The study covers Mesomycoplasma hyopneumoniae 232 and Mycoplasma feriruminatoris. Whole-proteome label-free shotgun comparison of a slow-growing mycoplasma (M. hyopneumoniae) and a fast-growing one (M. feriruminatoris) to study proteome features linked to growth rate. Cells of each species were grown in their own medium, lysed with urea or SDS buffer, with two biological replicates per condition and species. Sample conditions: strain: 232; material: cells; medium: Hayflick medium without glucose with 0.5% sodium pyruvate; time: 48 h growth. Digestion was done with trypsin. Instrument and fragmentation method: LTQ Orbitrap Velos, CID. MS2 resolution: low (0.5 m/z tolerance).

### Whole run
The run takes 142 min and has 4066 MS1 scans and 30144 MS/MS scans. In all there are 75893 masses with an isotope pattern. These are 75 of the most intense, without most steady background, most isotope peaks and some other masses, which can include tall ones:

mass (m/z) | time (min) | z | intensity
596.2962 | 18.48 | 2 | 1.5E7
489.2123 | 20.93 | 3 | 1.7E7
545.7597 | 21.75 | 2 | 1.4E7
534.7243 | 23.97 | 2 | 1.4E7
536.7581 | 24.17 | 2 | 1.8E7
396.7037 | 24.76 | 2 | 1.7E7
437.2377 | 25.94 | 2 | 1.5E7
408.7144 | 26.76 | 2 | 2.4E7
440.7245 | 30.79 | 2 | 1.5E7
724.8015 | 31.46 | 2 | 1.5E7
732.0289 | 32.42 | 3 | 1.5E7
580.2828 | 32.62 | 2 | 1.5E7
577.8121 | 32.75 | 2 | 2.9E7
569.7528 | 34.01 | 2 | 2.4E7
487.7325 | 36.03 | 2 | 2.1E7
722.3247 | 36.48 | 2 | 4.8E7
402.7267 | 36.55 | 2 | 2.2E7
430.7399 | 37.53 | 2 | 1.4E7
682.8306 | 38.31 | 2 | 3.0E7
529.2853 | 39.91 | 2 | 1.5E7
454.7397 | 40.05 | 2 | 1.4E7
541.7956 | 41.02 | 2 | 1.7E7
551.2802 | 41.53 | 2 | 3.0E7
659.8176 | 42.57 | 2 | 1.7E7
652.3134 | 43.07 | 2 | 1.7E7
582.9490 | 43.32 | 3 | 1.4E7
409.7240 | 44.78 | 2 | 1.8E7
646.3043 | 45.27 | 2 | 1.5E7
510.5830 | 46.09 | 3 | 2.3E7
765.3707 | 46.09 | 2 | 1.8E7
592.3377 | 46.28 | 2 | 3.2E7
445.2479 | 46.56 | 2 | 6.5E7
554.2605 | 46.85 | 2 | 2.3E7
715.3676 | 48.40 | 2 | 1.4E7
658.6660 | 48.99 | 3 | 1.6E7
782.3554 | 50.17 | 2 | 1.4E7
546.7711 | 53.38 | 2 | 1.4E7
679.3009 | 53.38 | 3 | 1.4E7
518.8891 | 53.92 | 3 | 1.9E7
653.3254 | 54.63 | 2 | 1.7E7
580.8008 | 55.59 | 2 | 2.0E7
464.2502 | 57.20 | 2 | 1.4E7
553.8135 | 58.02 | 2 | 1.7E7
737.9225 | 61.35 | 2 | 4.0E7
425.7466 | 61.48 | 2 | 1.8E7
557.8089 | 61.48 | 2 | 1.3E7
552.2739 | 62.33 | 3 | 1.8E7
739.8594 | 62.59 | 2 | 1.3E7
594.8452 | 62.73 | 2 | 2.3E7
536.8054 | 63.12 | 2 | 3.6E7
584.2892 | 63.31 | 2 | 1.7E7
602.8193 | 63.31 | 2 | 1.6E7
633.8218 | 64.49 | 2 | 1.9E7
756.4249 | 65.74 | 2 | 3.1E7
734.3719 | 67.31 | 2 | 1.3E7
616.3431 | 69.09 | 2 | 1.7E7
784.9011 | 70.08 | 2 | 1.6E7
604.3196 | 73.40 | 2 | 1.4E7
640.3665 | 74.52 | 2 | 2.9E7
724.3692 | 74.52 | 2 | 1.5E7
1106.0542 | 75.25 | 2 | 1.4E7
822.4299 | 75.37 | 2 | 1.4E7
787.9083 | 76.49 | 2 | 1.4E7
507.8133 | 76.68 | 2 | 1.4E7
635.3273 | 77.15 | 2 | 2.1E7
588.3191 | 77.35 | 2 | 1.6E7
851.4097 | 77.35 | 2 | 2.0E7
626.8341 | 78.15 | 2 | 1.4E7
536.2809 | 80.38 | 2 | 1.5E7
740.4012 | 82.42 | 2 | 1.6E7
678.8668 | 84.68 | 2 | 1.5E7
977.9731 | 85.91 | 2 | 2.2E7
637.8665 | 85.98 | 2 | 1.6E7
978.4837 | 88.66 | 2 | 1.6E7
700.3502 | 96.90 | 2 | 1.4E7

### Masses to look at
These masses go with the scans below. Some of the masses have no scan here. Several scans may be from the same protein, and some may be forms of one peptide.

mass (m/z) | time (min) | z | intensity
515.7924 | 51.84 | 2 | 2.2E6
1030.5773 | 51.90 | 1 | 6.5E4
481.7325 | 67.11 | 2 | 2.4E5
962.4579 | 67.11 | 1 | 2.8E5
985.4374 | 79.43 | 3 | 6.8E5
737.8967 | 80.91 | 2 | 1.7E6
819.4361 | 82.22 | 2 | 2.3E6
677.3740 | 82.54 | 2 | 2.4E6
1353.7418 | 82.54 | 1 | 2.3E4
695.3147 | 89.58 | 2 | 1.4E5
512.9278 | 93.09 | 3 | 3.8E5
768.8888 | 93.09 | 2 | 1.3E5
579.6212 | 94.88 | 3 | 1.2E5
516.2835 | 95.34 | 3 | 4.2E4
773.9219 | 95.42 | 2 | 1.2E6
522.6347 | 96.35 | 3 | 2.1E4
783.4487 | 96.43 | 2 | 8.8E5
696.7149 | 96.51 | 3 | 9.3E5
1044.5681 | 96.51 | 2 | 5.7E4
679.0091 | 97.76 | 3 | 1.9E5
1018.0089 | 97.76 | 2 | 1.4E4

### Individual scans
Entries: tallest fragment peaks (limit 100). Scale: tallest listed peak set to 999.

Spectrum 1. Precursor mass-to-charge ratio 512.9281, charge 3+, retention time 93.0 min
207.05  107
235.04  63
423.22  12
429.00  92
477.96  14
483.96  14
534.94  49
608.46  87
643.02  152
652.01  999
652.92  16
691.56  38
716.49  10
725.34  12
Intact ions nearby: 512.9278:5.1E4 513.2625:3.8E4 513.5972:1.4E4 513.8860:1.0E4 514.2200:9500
Putative IDs: {"SFSFSEIDHLLNK": "90%"}
Source protein: Acetate kinase (ackA, Q600F0, Mesomycoplasma hyopneumoniae)
Explained peaks:
a2: 207.05
b2: 235.04
y11-H2O+++: 429.00
y9++: 534.94
y10++: 608.46
y11-H2O++: 643.02
y11++: 652.01

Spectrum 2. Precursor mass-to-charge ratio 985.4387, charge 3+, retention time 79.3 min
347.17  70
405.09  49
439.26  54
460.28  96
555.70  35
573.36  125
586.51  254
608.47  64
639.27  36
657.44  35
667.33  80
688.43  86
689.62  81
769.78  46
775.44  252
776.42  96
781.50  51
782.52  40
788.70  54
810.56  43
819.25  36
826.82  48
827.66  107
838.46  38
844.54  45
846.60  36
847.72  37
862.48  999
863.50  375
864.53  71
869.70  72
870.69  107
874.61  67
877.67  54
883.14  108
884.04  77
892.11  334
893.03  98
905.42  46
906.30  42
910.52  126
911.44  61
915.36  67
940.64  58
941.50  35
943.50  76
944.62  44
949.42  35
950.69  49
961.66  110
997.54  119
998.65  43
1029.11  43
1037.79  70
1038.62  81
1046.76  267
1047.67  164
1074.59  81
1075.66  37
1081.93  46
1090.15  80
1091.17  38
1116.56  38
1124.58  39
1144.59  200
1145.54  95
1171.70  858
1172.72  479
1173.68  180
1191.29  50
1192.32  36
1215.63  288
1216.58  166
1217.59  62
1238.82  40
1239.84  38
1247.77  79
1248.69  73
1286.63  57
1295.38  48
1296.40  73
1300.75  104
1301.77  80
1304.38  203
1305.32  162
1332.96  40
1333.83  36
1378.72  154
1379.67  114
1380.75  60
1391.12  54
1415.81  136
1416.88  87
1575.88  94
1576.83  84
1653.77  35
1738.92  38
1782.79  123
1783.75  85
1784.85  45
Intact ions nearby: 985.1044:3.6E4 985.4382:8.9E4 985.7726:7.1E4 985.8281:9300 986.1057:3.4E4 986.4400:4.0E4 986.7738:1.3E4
Putative IDs: unassigned

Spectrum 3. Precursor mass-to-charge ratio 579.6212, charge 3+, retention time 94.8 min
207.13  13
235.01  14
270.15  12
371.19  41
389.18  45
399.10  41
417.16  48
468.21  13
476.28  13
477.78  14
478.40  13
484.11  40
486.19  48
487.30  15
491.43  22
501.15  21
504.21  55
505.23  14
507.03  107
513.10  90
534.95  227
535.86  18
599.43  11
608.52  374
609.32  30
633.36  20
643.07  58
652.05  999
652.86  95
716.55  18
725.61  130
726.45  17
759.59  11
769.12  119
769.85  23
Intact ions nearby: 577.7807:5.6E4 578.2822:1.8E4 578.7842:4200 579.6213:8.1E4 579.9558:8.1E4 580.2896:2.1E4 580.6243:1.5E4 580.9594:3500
Compared with scan 1, the neutral mass is about 200.08 Da heavier. Shared peaks include scan 1's y9++, y10++ and y11++.
Putative IDs: {"EASFSFSEIDHLLNK": "99%"}
Source protein: Acetate kinase (ackA, Q600F0, Mesomycoplasma hyopneumoniae)
Explained peaks:
b4-H2O: 417.16
y12+++: 484.11
b5-H2O: 504.21
b5-H2O iso1: 505.23
y13-H2O+++: 507.03
y13+++: 513.10
y9++: 534.95
y10++: 608.52
y11-H2O++: 643.07
y11++: 652.05
y12++: 725.61
y13++: 769.12

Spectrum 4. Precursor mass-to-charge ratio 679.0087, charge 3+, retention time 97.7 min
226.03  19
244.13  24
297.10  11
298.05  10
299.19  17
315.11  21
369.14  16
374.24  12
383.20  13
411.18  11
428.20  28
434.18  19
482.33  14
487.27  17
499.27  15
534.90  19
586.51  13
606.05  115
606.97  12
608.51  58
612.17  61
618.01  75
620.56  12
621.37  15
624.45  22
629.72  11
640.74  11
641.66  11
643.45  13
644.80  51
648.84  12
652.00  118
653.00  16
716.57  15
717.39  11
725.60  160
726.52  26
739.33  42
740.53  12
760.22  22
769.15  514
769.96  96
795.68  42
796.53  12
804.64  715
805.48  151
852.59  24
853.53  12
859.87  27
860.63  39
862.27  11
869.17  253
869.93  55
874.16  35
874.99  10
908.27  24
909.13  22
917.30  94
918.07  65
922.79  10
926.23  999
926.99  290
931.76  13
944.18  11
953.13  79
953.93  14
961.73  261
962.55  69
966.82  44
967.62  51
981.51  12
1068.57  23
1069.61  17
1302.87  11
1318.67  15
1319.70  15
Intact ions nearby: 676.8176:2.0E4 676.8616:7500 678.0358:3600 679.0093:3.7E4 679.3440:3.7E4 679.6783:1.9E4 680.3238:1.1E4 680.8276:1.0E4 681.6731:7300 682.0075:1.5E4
Compared with scan 3, the neutral mass is about 298.16 Da heavier. Shared peaks include scan 3's y10++, y11++, y12++ and y13++.
Putative IDs: {"LANEASFSFSEIDHLLNK": "99%"}
Source protein: Acetate kinase (ackA, Q600F0, Mesomycoplasma hyopneumoniae)
Explained peaks:
b4: 428.20
y10++: 608.51
y5: 624.45
y11++: 652.00
y12++: 725.60
y6: 739.33
y6 iso1: 740.53
y13++: 769.15
y14++: 804.64
y7: 852.59
y7 iso1: 853.53
y15-H2O++: 859.87
y15++: 869.17
y16-H2O++ or y16-NH3++: 917.30
y16++: 926.23
y17++: 961.73
b9: 967.62
y9: 1068.57
y9 iso1: 1069.61

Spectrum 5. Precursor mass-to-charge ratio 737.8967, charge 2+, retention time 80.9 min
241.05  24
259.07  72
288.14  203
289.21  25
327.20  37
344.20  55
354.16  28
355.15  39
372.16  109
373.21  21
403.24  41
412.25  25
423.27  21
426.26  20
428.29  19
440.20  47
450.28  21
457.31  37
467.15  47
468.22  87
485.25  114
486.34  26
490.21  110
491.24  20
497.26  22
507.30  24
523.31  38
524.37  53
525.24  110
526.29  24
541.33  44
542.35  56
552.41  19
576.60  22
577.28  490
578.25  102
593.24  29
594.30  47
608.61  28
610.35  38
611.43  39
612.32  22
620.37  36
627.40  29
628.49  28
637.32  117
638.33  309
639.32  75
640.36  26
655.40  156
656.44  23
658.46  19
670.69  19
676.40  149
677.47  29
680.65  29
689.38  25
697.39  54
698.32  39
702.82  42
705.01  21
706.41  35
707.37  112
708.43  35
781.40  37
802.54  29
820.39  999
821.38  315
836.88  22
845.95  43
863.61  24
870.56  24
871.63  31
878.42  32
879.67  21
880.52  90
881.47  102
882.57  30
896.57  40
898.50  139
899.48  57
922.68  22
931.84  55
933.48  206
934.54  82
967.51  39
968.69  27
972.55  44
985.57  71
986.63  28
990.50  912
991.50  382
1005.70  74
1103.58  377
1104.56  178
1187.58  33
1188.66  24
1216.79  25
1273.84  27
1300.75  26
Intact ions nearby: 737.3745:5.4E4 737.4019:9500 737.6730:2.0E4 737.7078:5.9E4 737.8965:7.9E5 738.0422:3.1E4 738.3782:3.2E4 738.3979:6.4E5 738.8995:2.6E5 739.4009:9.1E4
Putative IDs: {"NSGLLGLSGVSSDLR": "99%"}
Source protein: Acetate kinase (ackA, Q600F0, Mesomycoplasma hyopneumoniae)
Explained peaks:
b3-H2O: 241.05
b3: 259.07
y2: 288.14
a4: 344.20
b4-H2O: 354.16
b4-NH3: 355.15
b4: 372.16
b4 iso1: 373.21
y3: 403.24
a5: 457.31
b5-NH3: 468.22
b5: 485.25
b5 iso1: 486.34
y4: 490.21
y4 iso1: 491.24
b6-NH3: 525.24
b6-NH3 iso1: 526.29
b6: 542.35
y5: 577.28
y5 iso1: 578.25
a7: 627.40
b7-H2O or y13++: 637.32
b7-NH3: 638.33
b7-NH3 iso1: 639.32
b7: 655.40
b7 iso1: 656.44
y6: 676.40
y6 iso1: 677.47
b9-H2O: 781.40
y8: 820.39
y8 iso1: 821.38
b10-H2O: 880.52
b10-NH3: 881.47
b10-NH3 iso1: 882.57
b10: 898.50
b10 iso1: 899.48
y9: 933.48
y9 iso1: 934.54
b11-H2O: 967.51
b11-H2O iso1: 968.69
y10-H2O: 972.55
b11: 985.57
b11 iso1: 986.63
y10: 990.50
y10 iso1: 991.50
y11: 1103.58
y11 iso1: 1104.56
b13: 1187.58
b13 iso1: 1188.66
b14: 1300.75

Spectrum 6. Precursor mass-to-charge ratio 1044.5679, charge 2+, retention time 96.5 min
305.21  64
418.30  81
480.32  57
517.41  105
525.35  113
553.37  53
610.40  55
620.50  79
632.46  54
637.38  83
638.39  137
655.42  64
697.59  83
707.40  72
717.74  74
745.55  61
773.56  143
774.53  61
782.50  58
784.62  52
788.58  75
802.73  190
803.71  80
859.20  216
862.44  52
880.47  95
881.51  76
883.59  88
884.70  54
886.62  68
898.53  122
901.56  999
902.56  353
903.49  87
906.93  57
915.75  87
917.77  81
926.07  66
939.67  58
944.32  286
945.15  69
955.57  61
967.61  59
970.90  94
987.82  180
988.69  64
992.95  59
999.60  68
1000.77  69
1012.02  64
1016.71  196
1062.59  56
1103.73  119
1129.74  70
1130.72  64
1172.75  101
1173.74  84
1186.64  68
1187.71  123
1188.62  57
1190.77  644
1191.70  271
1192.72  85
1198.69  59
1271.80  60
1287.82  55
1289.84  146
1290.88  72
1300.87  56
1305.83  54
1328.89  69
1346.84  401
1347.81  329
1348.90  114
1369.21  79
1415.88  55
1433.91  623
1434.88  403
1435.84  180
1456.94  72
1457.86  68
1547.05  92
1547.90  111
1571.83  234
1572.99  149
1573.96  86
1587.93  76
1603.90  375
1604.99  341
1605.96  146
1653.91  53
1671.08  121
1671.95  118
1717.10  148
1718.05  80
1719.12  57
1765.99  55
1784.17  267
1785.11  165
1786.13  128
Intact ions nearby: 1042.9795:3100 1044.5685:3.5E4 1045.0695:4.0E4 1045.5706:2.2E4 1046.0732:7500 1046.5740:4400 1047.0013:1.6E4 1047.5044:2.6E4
Compared with scan 5, the neutral mass is about 613.34 Da heavier. The peaks in common include scan 5's b7, b10, b13 and b14. Moved by the same mass: scan 5's y2 to 901.56 (y8 here), y3 to 1016.71 (y9 here), y4 to 1103.73 (y10 here), y5 to 1190.77 (y11 here), y6 to 1289.84 (y12 here).
Putative IDs: {"NSGLLGLSGVSSDLRDVISAK": "99%"}
Source protein: Acetate kinase (ackA, Q600F0, Mesomycoplasma hyopneumoniae)
Explained peaks:
y3: 305.21
y4: 418.30
y5: 517.41
b6-NH3: 525.35
y6: 632.46
b7-NH3: 638.39
b7: 655.42
y14++: 717.74
b9-NH3: 782.50
y7: 788.58
y16++: 802.73
y17++: 859.20
y8-H2O or b18-H2O++: 883.59
b10: 898.53
y8: 901.56
y8 iso1: 902.56
y18++: 915.75
y19++: 944.32
b11-H2O: 967.61
y20++: 987.82
y9-NH3: 999.60
y9: 1016.71
y10: 1103.73
y11-H2O: 1172.75
b13: 1187.71
b13 iso1: 1188.62
y11: 1190.77
y11 iso1: 1191.70
y12-H2O: 1271.80
y12: 1289.84
y12 iso1: 1290.88
b14: 1300.87
y13-H2O: 1328.89
y13: 1346.84
y13 iso1: 1347.81
y14-H2O: 1415.88
y14: 1433.91
y14 iso1: 1434.88
b15: 1456.94
b15 iso1: 1457.86
y15: 1547.05
b16: 1571.83
b16 iso1: 1572.99
y16: 1603.90
y16 iso1: 1604.99
b17-NH3: 1653.91
b17: 1671.08
b17 iso1: 1671.95
y17: 1717.10
y17 iso1: 1718.05
b18-H2O: 1765.99
b18: 1784.17
b18 iso1: 1785.11

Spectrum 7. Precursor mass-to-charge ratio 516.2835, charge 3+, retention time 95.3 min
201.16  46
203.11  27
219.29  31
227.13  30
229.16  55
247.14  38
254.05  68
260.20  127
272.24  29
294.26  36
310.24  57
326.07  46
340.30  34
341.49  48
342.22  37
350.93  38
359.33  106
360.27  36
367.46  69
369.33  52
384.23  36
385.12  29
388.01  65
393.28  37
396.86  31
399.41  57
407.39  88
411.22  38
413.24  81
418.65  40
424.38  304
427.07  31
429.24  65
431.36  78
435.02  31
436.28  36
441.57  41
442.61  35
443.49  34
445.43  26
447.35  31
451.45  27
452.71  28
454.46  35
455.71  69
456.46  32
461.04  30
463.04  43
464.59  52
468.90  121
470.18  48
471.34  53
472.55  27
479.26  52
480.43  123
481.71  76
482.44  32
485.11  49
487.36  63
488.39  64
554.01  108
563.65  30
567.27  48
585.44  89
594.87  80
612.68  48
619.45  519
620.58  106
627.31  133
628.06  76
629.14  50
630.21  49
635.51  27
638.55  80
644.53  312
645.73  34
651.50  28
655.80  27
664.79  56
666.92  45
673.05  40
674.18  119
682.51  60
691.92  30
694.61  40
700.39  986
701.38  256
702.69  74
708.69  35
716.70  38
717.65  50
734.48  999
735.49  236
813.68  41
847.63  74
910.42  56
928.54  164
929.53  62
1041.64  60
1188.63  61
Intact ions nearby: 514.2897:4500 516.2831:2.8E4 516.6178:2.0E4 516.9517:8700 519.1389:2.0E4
Putative IDs: {"ISAPESDLDIFVIK": "99%"}
Source protein: Acetate kinase (ackA, Q600F0, Mesomycoplasma hyopneumoniae)
Explained peaks:
b2: 201.16
y2: 260.20
b3: 272.24
y3: 359.33
y3 iso1: 360.27
b4: 369.33
b8++: 407.39
y7++: 424.38
b5-H2O: 480.43
y4-H2O: 488.39
b6: 585.44
b11++: 594.87
y5: 619.45
y5 iso1: 620.58
b12++: 644.53
y12++: 674.18
b7: 700.39
b7 iso1: 701.38
y6: 734.48
y6 iso1: 735.49
y7: 847.63
b9: 928.54
b9 iso1: 929.53
b10: 1041.64
b11: 1188.63

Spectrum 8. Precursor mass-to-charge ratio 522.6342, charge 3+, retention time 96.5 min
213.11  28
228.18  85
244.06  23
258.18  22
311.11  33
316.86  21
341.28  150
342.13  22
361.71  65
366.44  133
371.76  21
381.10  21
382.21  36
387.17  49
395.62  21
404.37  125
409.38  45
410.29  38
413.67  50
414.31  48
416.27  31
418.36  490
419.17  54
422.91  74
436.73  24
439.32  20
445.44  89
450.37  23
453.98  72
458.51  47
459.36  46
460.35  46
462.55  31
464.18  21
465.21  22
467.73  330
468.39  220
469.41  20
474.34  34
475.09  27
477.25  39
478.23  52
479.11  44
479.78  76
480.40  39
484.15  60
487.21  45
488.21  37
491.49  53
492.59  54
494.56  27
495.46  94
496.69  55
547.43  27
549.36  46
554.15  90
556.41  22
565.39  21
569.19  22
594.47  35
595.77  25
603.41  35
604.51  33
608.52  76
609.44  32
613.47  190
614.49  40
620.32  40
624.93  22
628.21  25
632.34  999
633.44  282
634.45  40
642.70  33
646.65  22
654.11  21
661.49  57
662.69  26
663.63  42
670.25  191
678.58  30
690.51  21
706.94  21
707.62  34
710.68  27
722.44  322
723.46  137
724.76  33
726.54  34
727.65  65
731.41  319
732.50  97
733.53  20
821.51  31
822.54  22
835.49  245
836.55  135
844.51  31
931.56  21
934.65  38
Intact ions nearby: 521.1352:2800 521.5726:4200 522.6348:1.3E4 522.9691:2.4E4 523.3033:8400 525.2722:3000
Putative IDs: {"VQIPGLNLVLDQEK": "99%"}
Source protein: Acetate kinase (ackA, Q600F0, Mesomycoplasma hyopneumoniae)
Explained peaks:
b2: 228.18
b3: 341.28
y6++: 366.44
y3: 404.37
b8++: 418.36
b9++: 467.73
b5: 495.46
y11++: 613.47
y5: 632.34
y5 iso1: 633.44
y12++: 670.25
b7: 722.44
b7 iso1: 723.46
y6: 731.41
y6 iso1: 732.50
b8: 835.49
b8 iso1: 836.55
y7: 844.51
b9: 934.65

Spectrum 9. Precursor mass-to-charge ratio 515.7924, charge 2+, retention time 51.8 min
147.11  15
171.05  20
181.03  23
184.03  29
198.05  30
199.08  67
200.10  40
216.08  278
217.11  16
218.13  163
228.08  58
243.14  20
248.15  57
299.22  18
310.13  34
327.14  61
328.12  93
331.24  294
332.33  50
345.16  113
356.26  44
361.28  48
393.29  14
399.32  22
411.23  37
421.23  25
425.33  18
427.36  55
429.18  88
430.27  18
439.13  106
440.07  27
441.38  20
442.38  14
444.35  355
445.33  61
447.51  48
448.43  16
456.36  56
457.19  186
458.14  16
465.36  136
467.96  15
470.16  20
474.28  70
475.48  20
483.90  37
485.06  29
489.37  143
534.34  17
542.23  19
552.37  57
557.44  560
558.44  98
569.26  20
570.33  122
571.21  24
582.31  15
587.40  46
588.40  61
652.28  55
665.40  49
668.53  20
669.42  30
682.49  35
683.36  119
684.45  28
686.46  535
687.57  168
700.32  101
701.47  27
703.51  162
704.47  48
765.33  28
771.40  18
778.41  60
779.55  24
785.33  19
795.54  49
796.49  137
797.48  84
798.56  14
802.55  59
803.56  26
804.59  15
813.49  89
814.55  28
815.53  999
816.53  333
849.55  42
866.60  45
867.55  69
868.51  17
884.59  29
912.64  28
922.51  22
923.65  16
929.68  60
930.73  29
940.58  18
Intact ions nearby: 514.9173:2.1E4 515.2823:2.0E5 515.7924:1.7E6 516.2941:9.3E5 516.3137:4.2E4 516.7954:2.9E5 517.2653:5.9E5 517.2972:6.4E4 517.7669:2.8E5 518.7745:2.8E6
Putative IDs: {"TNEELLIAK": "99%"}
Source protein: Acetate kinase (ackA, Q600F0, Mesomycoplasma hyopneumoniae)
Explained peaks:
y1: 147.11
b2-H2O: 198.05
b2-NH3: 199.08
b2: 216.08
y2: 218.13
b3-H2O: 327.14
b3-NH3: 328.12
y3: 331.24
b3: 345.16
y4-NH3: 427.36
y4: 444.35
y4 iso1: 445.33
b4-NH3: 457.19
b4-NH3 iso1: 458.14
y8++: 465.36
b4: 474.28
b4 iso1: 475.48
y5: 557.44
y5 iso1: 558.44
b5-H2O: 569.26
b5-NH3: 570.33
b5-NH3 iso1: 571.21
b5: 587.40
y6-NH3: 669.42
b6-NH3: 683.36
b6-NH3 iso1: 684.45
y6: 686.46
y6 iso1: 687.57
b6: 700.32
b6 iso1: 701.47
b7-H2O: 795.54
b7-NH3: 796.49
b7: 813.49
b7 iso1: 814.55
y7: 815.53
y7 iso1: 816.53
b8-NH3: 867.55
b8-NH3 iso1: 868.51
b8: 884.59

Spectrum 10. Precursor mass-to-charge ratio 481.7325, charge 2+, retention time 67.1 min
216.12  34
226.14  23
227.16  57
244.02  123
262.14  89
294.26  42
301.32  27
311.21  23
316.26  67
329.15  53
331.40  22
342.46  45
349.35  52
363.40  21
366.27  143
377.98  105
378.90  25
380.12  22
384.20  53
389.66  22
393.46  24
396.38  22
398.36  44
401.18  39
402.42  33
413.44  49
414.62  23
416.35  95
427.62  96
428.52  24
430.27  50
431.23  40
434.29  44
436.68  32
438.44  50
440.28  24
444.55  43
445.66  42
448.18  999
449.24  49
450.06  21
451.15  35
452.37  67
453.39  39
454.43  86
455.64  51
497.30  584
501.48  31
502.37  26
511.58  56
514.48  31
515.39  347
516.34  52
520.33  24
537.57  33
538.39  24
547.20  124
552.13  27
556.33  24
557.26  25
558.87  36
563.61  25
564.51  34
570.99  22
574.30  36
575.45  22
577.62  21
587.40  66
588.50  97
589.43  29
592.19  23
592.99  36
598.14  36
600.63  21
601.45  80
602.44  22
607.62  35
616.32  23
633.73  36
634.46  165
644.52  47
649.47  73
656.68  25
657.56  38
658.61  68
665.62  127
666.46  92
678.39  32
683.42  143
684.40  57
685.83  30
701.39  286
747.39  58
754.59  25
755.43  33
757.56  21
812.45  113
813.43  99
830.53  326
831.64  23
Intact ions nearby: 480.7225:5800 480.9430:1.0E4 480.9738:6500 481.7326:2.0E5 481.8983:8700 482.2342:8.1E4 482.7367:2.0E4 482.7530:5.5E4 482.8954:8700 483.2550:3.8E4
Putative IDs: {"NTISVWEN": "99%"}
Source protein: Acetate kinase (ackA, Q600F0, Mesomycoplasma hyopneumoniae)
Explained peaks:
b2: 216.12
y2-H2O: 244.02
y2: 262.14
b3-H2O: 311.21
b3: 329.15
b4: 416.35
y3: 448.18
y3 iso1: 449.24
b5-H2O: 497.30
b5: 515.39
b5 iso1: 516.34
y4: 547.20
y5: 634.46
b6-H2O: 683.42
b6: 701.39
y6: 747.39
b7-H2O: 812.45
b7: 830.53
b7 iso1: 831.64

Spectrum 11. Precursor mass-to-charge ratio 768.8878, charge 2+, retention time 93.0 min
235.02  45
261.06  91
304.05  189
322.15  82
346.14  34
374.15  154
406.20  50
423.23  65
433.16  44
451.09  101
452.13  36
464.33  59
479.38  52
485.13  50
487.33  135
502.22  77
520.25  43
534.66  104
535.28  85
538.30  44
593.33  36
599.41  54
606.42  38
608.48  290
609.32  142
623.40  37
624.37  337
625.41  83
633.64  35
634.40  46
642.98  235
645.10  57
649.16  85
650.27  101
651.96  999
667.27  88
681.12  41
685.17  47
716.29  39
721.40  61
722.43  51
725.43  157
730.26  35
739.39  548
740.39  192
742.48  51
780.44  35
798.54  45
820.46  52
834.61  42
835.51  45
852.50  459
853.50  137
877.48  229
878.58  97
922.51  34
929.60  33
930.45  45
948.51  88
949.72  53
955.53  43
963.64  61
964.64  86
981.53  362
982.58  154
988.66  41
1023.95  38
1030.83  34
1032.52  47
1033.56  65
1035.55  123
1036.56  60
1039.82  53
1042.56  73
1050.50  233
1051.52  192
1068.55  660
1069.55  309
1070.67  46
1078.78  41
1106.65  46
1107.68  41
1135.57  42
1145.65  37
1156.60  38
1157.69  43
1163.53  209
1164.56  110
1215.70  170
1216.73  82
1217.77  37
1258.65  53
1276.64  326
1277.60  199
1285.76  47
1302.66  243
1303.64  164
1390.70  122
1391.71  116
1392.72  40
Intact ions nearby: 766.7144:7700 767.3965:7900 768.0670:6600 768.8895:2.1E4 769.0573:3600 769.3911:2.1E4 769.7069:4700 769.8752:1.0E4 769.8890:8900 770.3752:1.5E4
Same neutral mass as scan 1, at another charge and at about the same time. The peaks in common include scan 1's b2, y9++, y10++ and y11++.
Putative IDs: {"SFSFSEIDHLLNK": "99%"}
Source protein: Acetate kinase (ackA, Q600F0, Mesomycoplasma hyopneumoniae)
Explained peaks:
b2: 235.02
y2: 261.06
b3-H2O: 304.05
b3: 322.15
y3: 374.15
b4-H2O: 451.09
y4: 487.33
y9++: 535.28
b5-H2O: 538.30
y5-H2O: 606.42
y10++: 608.48
y5: 624.37
y5 iso1: 625.41
y11-H2O++: 642.98
y11++: 651.96
b6-H2O: 667.27
y6-H2O: 721.40
y12++: 725.43
y6: 739.39
y6 iso1: 740.39
b7-H2O: 780.44
y7-NH3: 835.51
y7: 852.50
y7 iso1: 853.50
y8: 981.53
y8 iso1: 982.58
b9-H2O: 1032.52
b9: 1050.50
y9: 1068.55
y9 iso1: 1069.55
a10: 1135.57
b10: 1163.53
b10 iso1: 1164.56
y10: 1215.70
y10 iso1: 1216.73
b11-H2O: 1258.65
b11: 1276.64
b11 iso1: 1277.60
y11: 1302.66
y11 iso1: 1303.64
b12: 1390.70
b12 iso1: 1391.71

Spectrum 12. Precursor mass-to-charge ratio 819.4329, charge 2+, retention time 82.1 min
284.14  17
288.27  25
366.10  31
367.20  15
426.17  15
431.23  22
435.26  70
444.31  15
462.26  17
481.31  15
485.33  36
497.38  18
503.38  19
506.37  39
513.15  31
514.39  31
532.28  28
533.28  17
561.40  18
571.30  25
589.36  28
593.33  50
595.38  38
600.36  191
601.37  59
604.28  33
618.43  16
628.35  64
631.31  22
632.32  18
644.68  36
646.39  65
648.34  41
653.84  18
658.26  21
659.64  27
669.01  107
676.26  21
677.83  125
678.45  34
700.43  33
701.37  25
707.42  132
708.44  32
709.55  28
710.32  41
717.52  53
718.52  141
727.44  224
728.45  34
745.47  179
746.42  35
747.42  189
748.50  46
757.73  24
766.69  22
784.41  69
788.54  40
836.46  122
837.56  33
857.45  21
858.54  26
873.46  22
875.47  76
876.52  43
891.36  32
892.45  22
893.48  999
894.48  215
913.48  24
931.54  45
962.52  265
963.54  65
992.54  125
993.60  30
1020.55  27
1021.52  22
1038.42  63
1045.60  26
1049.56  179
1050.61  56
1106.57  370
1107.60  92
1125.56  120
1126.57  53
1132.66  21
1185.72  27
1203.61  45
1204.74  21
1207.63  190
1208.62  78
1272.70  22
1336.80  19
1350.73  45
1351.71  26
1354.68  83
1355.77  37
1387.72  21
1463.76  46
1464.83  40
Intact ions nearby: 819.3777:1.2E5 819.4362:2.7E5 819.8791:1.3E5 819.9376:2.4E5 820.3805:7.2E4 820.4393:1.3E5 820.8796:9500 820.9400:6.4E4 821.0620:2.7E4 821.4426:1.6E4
Putative IDs: {"ALVFTGGVGENSAFIR": "99%"}
Source protein: Acetate kinase (ackA, Q600F0, Mesomycoplasma hyopneumoniae)
Explained peaks:
y2: 288.27
b4: 431.23
y3: 435.26
y4: 506.37
b5-H2O: 514.39
b5: 532.28
b6-H2O: 571.30
b6: 589.36
y5: 593.33
b7-H2O: 628.35
b7: 646.39
y13-H2O++: 669.01
y13++: 677.83
y6: 707.42
y6 iso1: 708.44
y14-H2O++: 718.52
b8-H2O or y14++: 727.44
b8: 745.47
b8 iso1: 746.42
y7: 836.46
y7 iso1: 837.56
y8-H2O: 875.47
y8: 893.48
y8 iso1: 894.48
b10-H2O: 913.48
b10: 931.54
y9: 992.54
y9 iso1: 993.60
b11: 1045.60
y10: 1049.56
y10 iso1: 1050.61
y11: 1106.57
y11 iso1: 1107.60
b12: 1132.66
b13: 1203.61
b13 iso1: 1204.74
y12: 1207.63
y12 iso1: 1208.62
b14: 1350.73
b14 iso1: 1351.71
y13: 1354.68
y13 iso1: 1355.77
b15: 1463.76
b15 iso1: 1464.83

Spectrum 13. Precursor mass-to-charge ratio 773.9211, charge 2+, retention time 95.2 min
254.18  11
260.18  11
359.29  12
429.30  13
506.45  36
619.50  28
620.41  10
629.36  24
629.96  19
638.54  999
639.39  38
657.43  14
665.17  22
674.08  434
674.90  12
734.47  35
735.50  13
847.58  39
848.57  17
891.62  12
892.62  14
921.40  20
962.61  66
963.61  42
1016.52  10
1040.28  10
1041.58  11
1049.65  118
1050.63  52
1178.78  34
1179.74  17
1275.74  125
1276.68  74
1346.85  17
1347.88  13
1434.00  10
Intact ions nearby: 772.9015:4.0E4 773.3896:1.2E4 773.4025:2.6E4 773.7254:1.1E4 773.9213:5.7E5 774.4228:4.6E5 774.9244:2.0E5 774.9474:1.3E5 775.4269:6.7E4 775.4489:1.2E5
Same neutral mass as scan 7, in a different charge state and at about the same time. Recurring here: that scan's b10, y3, y5, y6, y7 and y12++.
Putative IDs: {"ISAPESDLDIFVIK": "99%"}
Source protein: Acetate kinase (ackA, Q600F0, Mesomycoplasma hyopneumoniae)
Explained peaks:
b3-H2O: 254.18
y3: 359.29
y4: 506.45
y5: 619.50
y5 iso1: 620.41
y11-H2O++: 629.36
y11++: 638.54
y12++: 674.08
y6: 734.47
y6 iso1: 735.50
y7: 847.58
y7 iso1: 848.57
y8: 962.61
y8 iso1: 963.61
b10: 1041.58
y9: 1049.65
y9 iso1: 1050.63
y10: 1178.78
y10 iso1: 1179.74
y11: 1275.74
y11 iso1: 1276.68

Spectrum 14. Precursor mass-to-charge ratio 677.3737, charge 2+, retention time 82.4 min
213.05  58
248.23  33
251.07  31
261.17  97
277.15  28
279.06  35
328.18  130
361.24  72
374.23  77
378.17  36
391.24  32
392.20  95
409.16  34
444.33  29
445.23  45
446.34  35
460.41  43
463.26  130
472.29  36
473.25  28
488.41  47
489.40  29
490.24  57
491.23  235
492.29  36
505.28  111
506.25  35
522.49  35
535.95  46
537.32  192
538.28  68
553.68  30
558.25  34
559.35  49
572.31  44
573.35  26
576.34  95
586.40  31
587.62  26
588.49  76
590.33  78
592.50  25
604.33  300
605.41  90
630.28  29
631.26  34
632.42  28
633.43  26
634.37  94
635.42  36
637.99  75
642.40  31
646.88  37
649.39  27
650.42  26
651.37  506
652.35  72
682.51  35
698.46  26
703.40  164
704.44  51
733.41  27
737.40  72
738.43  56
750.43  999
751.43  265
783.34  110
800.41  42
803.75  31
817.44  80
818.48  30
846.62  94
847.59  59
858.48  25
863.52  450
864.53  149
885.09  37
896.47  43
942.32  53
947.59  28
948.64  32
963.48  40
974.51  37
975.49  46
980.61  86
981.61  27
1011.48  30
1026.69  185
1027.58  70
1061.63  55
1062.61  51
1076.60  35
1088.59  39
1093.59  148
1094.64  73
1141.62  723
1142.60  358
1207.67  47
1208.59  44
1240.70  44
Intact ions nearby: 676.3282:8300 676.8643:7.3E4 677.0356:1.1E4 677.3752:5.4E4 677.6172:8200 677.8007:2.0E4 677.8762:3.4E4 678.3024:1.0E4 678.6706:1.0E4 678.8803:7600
Putative IDs: {"IVDYLVNYINK": "99%"}
Source protein: Acetate kinase (ackA, Q600F0, Mesomycoplasma hyopneumoniae)
Explained peaks:
y2: 261.17
b3: 328.18
y3: 374.23
a4: 463.26
b4: 491.23
b4 iso1: 492.29
y4: 537.32
y4 iso1: 538.28
a5: 576.34
b5-H2O: 586.40
b5: 604.33
b5 iso1: 605.41
y5-NH3: 634.37
y5-NH3 iso1: 635.42
y5: 651.37
y5 iso1: 652.35
b6: 703.40
b6 iso1: 704.44
y6-NH3: 733.41
y6: 750.43
y6 iso1: 751.43
b7-NH3: 800.41
b7: 817.44
b7 iso1: 818.48
y7: 863.52
y7 iso1: 864.53
b8-NH3: 963.48
b8: 980.61
b8 iso1: 981.61
y8: 1026.69
y8 iso1: 1027.58
b9-NH3: 1076.60
b9: 1093.59
b9 iso1: 1094.64
y9: 1141.62
y9 iso1: 1142.60
b10: 1207.67
b10 iso1: 1208.59
y10: 1240.70

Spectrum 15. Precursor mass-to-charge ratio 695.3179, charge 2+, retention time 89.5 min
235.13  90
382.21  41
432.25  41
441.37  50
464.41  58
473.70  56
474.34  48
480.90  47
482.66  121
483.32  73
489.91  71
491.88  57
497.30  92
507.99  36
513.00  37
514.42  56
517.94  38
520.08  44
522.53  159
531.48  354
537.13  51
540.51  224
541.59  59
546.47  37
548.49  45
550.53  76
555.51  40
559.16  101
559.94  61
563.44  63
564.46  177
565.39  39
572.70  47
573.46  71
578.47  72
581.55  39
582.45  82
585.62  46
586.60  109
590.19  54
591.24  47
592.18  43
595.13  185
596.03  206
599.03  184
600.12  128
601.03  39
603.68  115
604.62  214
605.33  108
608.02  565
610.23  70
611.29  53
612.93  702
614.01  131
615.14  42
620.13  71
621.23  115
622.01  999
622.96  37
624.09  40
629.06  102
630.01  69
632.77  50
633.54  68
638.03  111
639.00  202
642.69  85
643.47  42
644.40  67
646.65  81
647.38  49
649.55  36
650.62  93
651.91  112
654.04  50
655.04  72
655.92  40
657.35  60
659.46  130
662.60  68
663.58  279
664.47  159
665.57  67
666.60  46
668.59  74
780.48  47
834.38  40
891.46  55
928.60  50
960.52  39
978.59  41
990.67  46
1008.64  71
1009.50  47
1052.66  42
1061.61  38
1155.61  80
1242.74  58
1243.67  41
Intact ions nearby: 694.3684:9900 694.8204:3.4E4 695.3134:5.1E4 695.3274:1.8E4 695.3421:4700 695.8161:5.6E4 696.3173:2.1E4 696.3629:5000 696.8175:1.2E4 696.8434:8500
Putative IDs: unknown

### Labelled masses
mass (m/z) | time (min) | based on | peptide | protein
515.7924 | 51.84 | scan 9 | TNEELLIAK | ackA
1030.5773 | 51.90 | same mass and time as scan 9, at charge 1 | TNEELLIAK | ackA
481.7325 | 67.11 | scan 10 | NTISVWEN | ackA
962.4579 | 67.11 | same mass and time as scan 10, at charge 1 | NTISVWEN | ackA
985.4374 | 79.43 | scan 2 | unassigned | -
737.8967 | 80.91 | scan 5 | NSGLLGLSGVSSDLR | ackA
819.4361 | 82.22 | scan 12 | ALVFTGGVGENSAFIR | ackA
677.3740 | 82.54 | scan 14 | IVDYLVNYINK | ackA
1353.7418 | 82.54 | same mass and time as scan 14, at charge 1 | IVDYLVNYINK | ackA
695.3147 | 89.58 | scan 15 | unassigned | -
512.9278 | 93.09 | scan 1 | SFSFSEIDHLLNK | ackA
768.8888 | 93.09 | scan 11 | SFSFSEIDHLLNK | ackA
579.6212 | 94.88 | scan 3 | EASFSFSEIDHLLNK | ackA
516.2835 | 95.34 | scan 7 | ISAPESDLDIFVIK | ackA
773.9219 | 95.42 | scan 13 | ISAPESDLDIFVIK | ackA
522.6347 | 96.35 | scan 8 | VQIPGLNLVLDQEK | ackA
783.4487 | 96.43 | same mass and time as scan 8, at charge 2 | VQIPGLNLVLDQEK | ackA
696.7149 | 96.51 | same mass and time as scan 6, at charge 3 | NSGLLGLSGVSSDLRDVISAK | ackA
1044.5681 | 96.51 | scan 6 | NSGLLGLSGVSSDLRDVISAK | ackA
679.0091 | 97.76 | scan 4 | LANEASFSFSEIDHLLNK | ackA
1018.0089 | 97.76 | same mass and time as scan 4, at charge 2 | LANEASFSFSEIDHLLNK | ackA

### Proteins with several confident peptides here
- Scans 1, 3, 4, 5, 6, 7, 8, 9, 10, 11, 12, 13 and 14: 11 peptides of Acetate kinase (ackA, Q600F0, Mesomycoplasma hyopneumoniae). These scans cover residues 250-288, 306-316, 323-338, 345-358 and 372-402 of its 402 residues.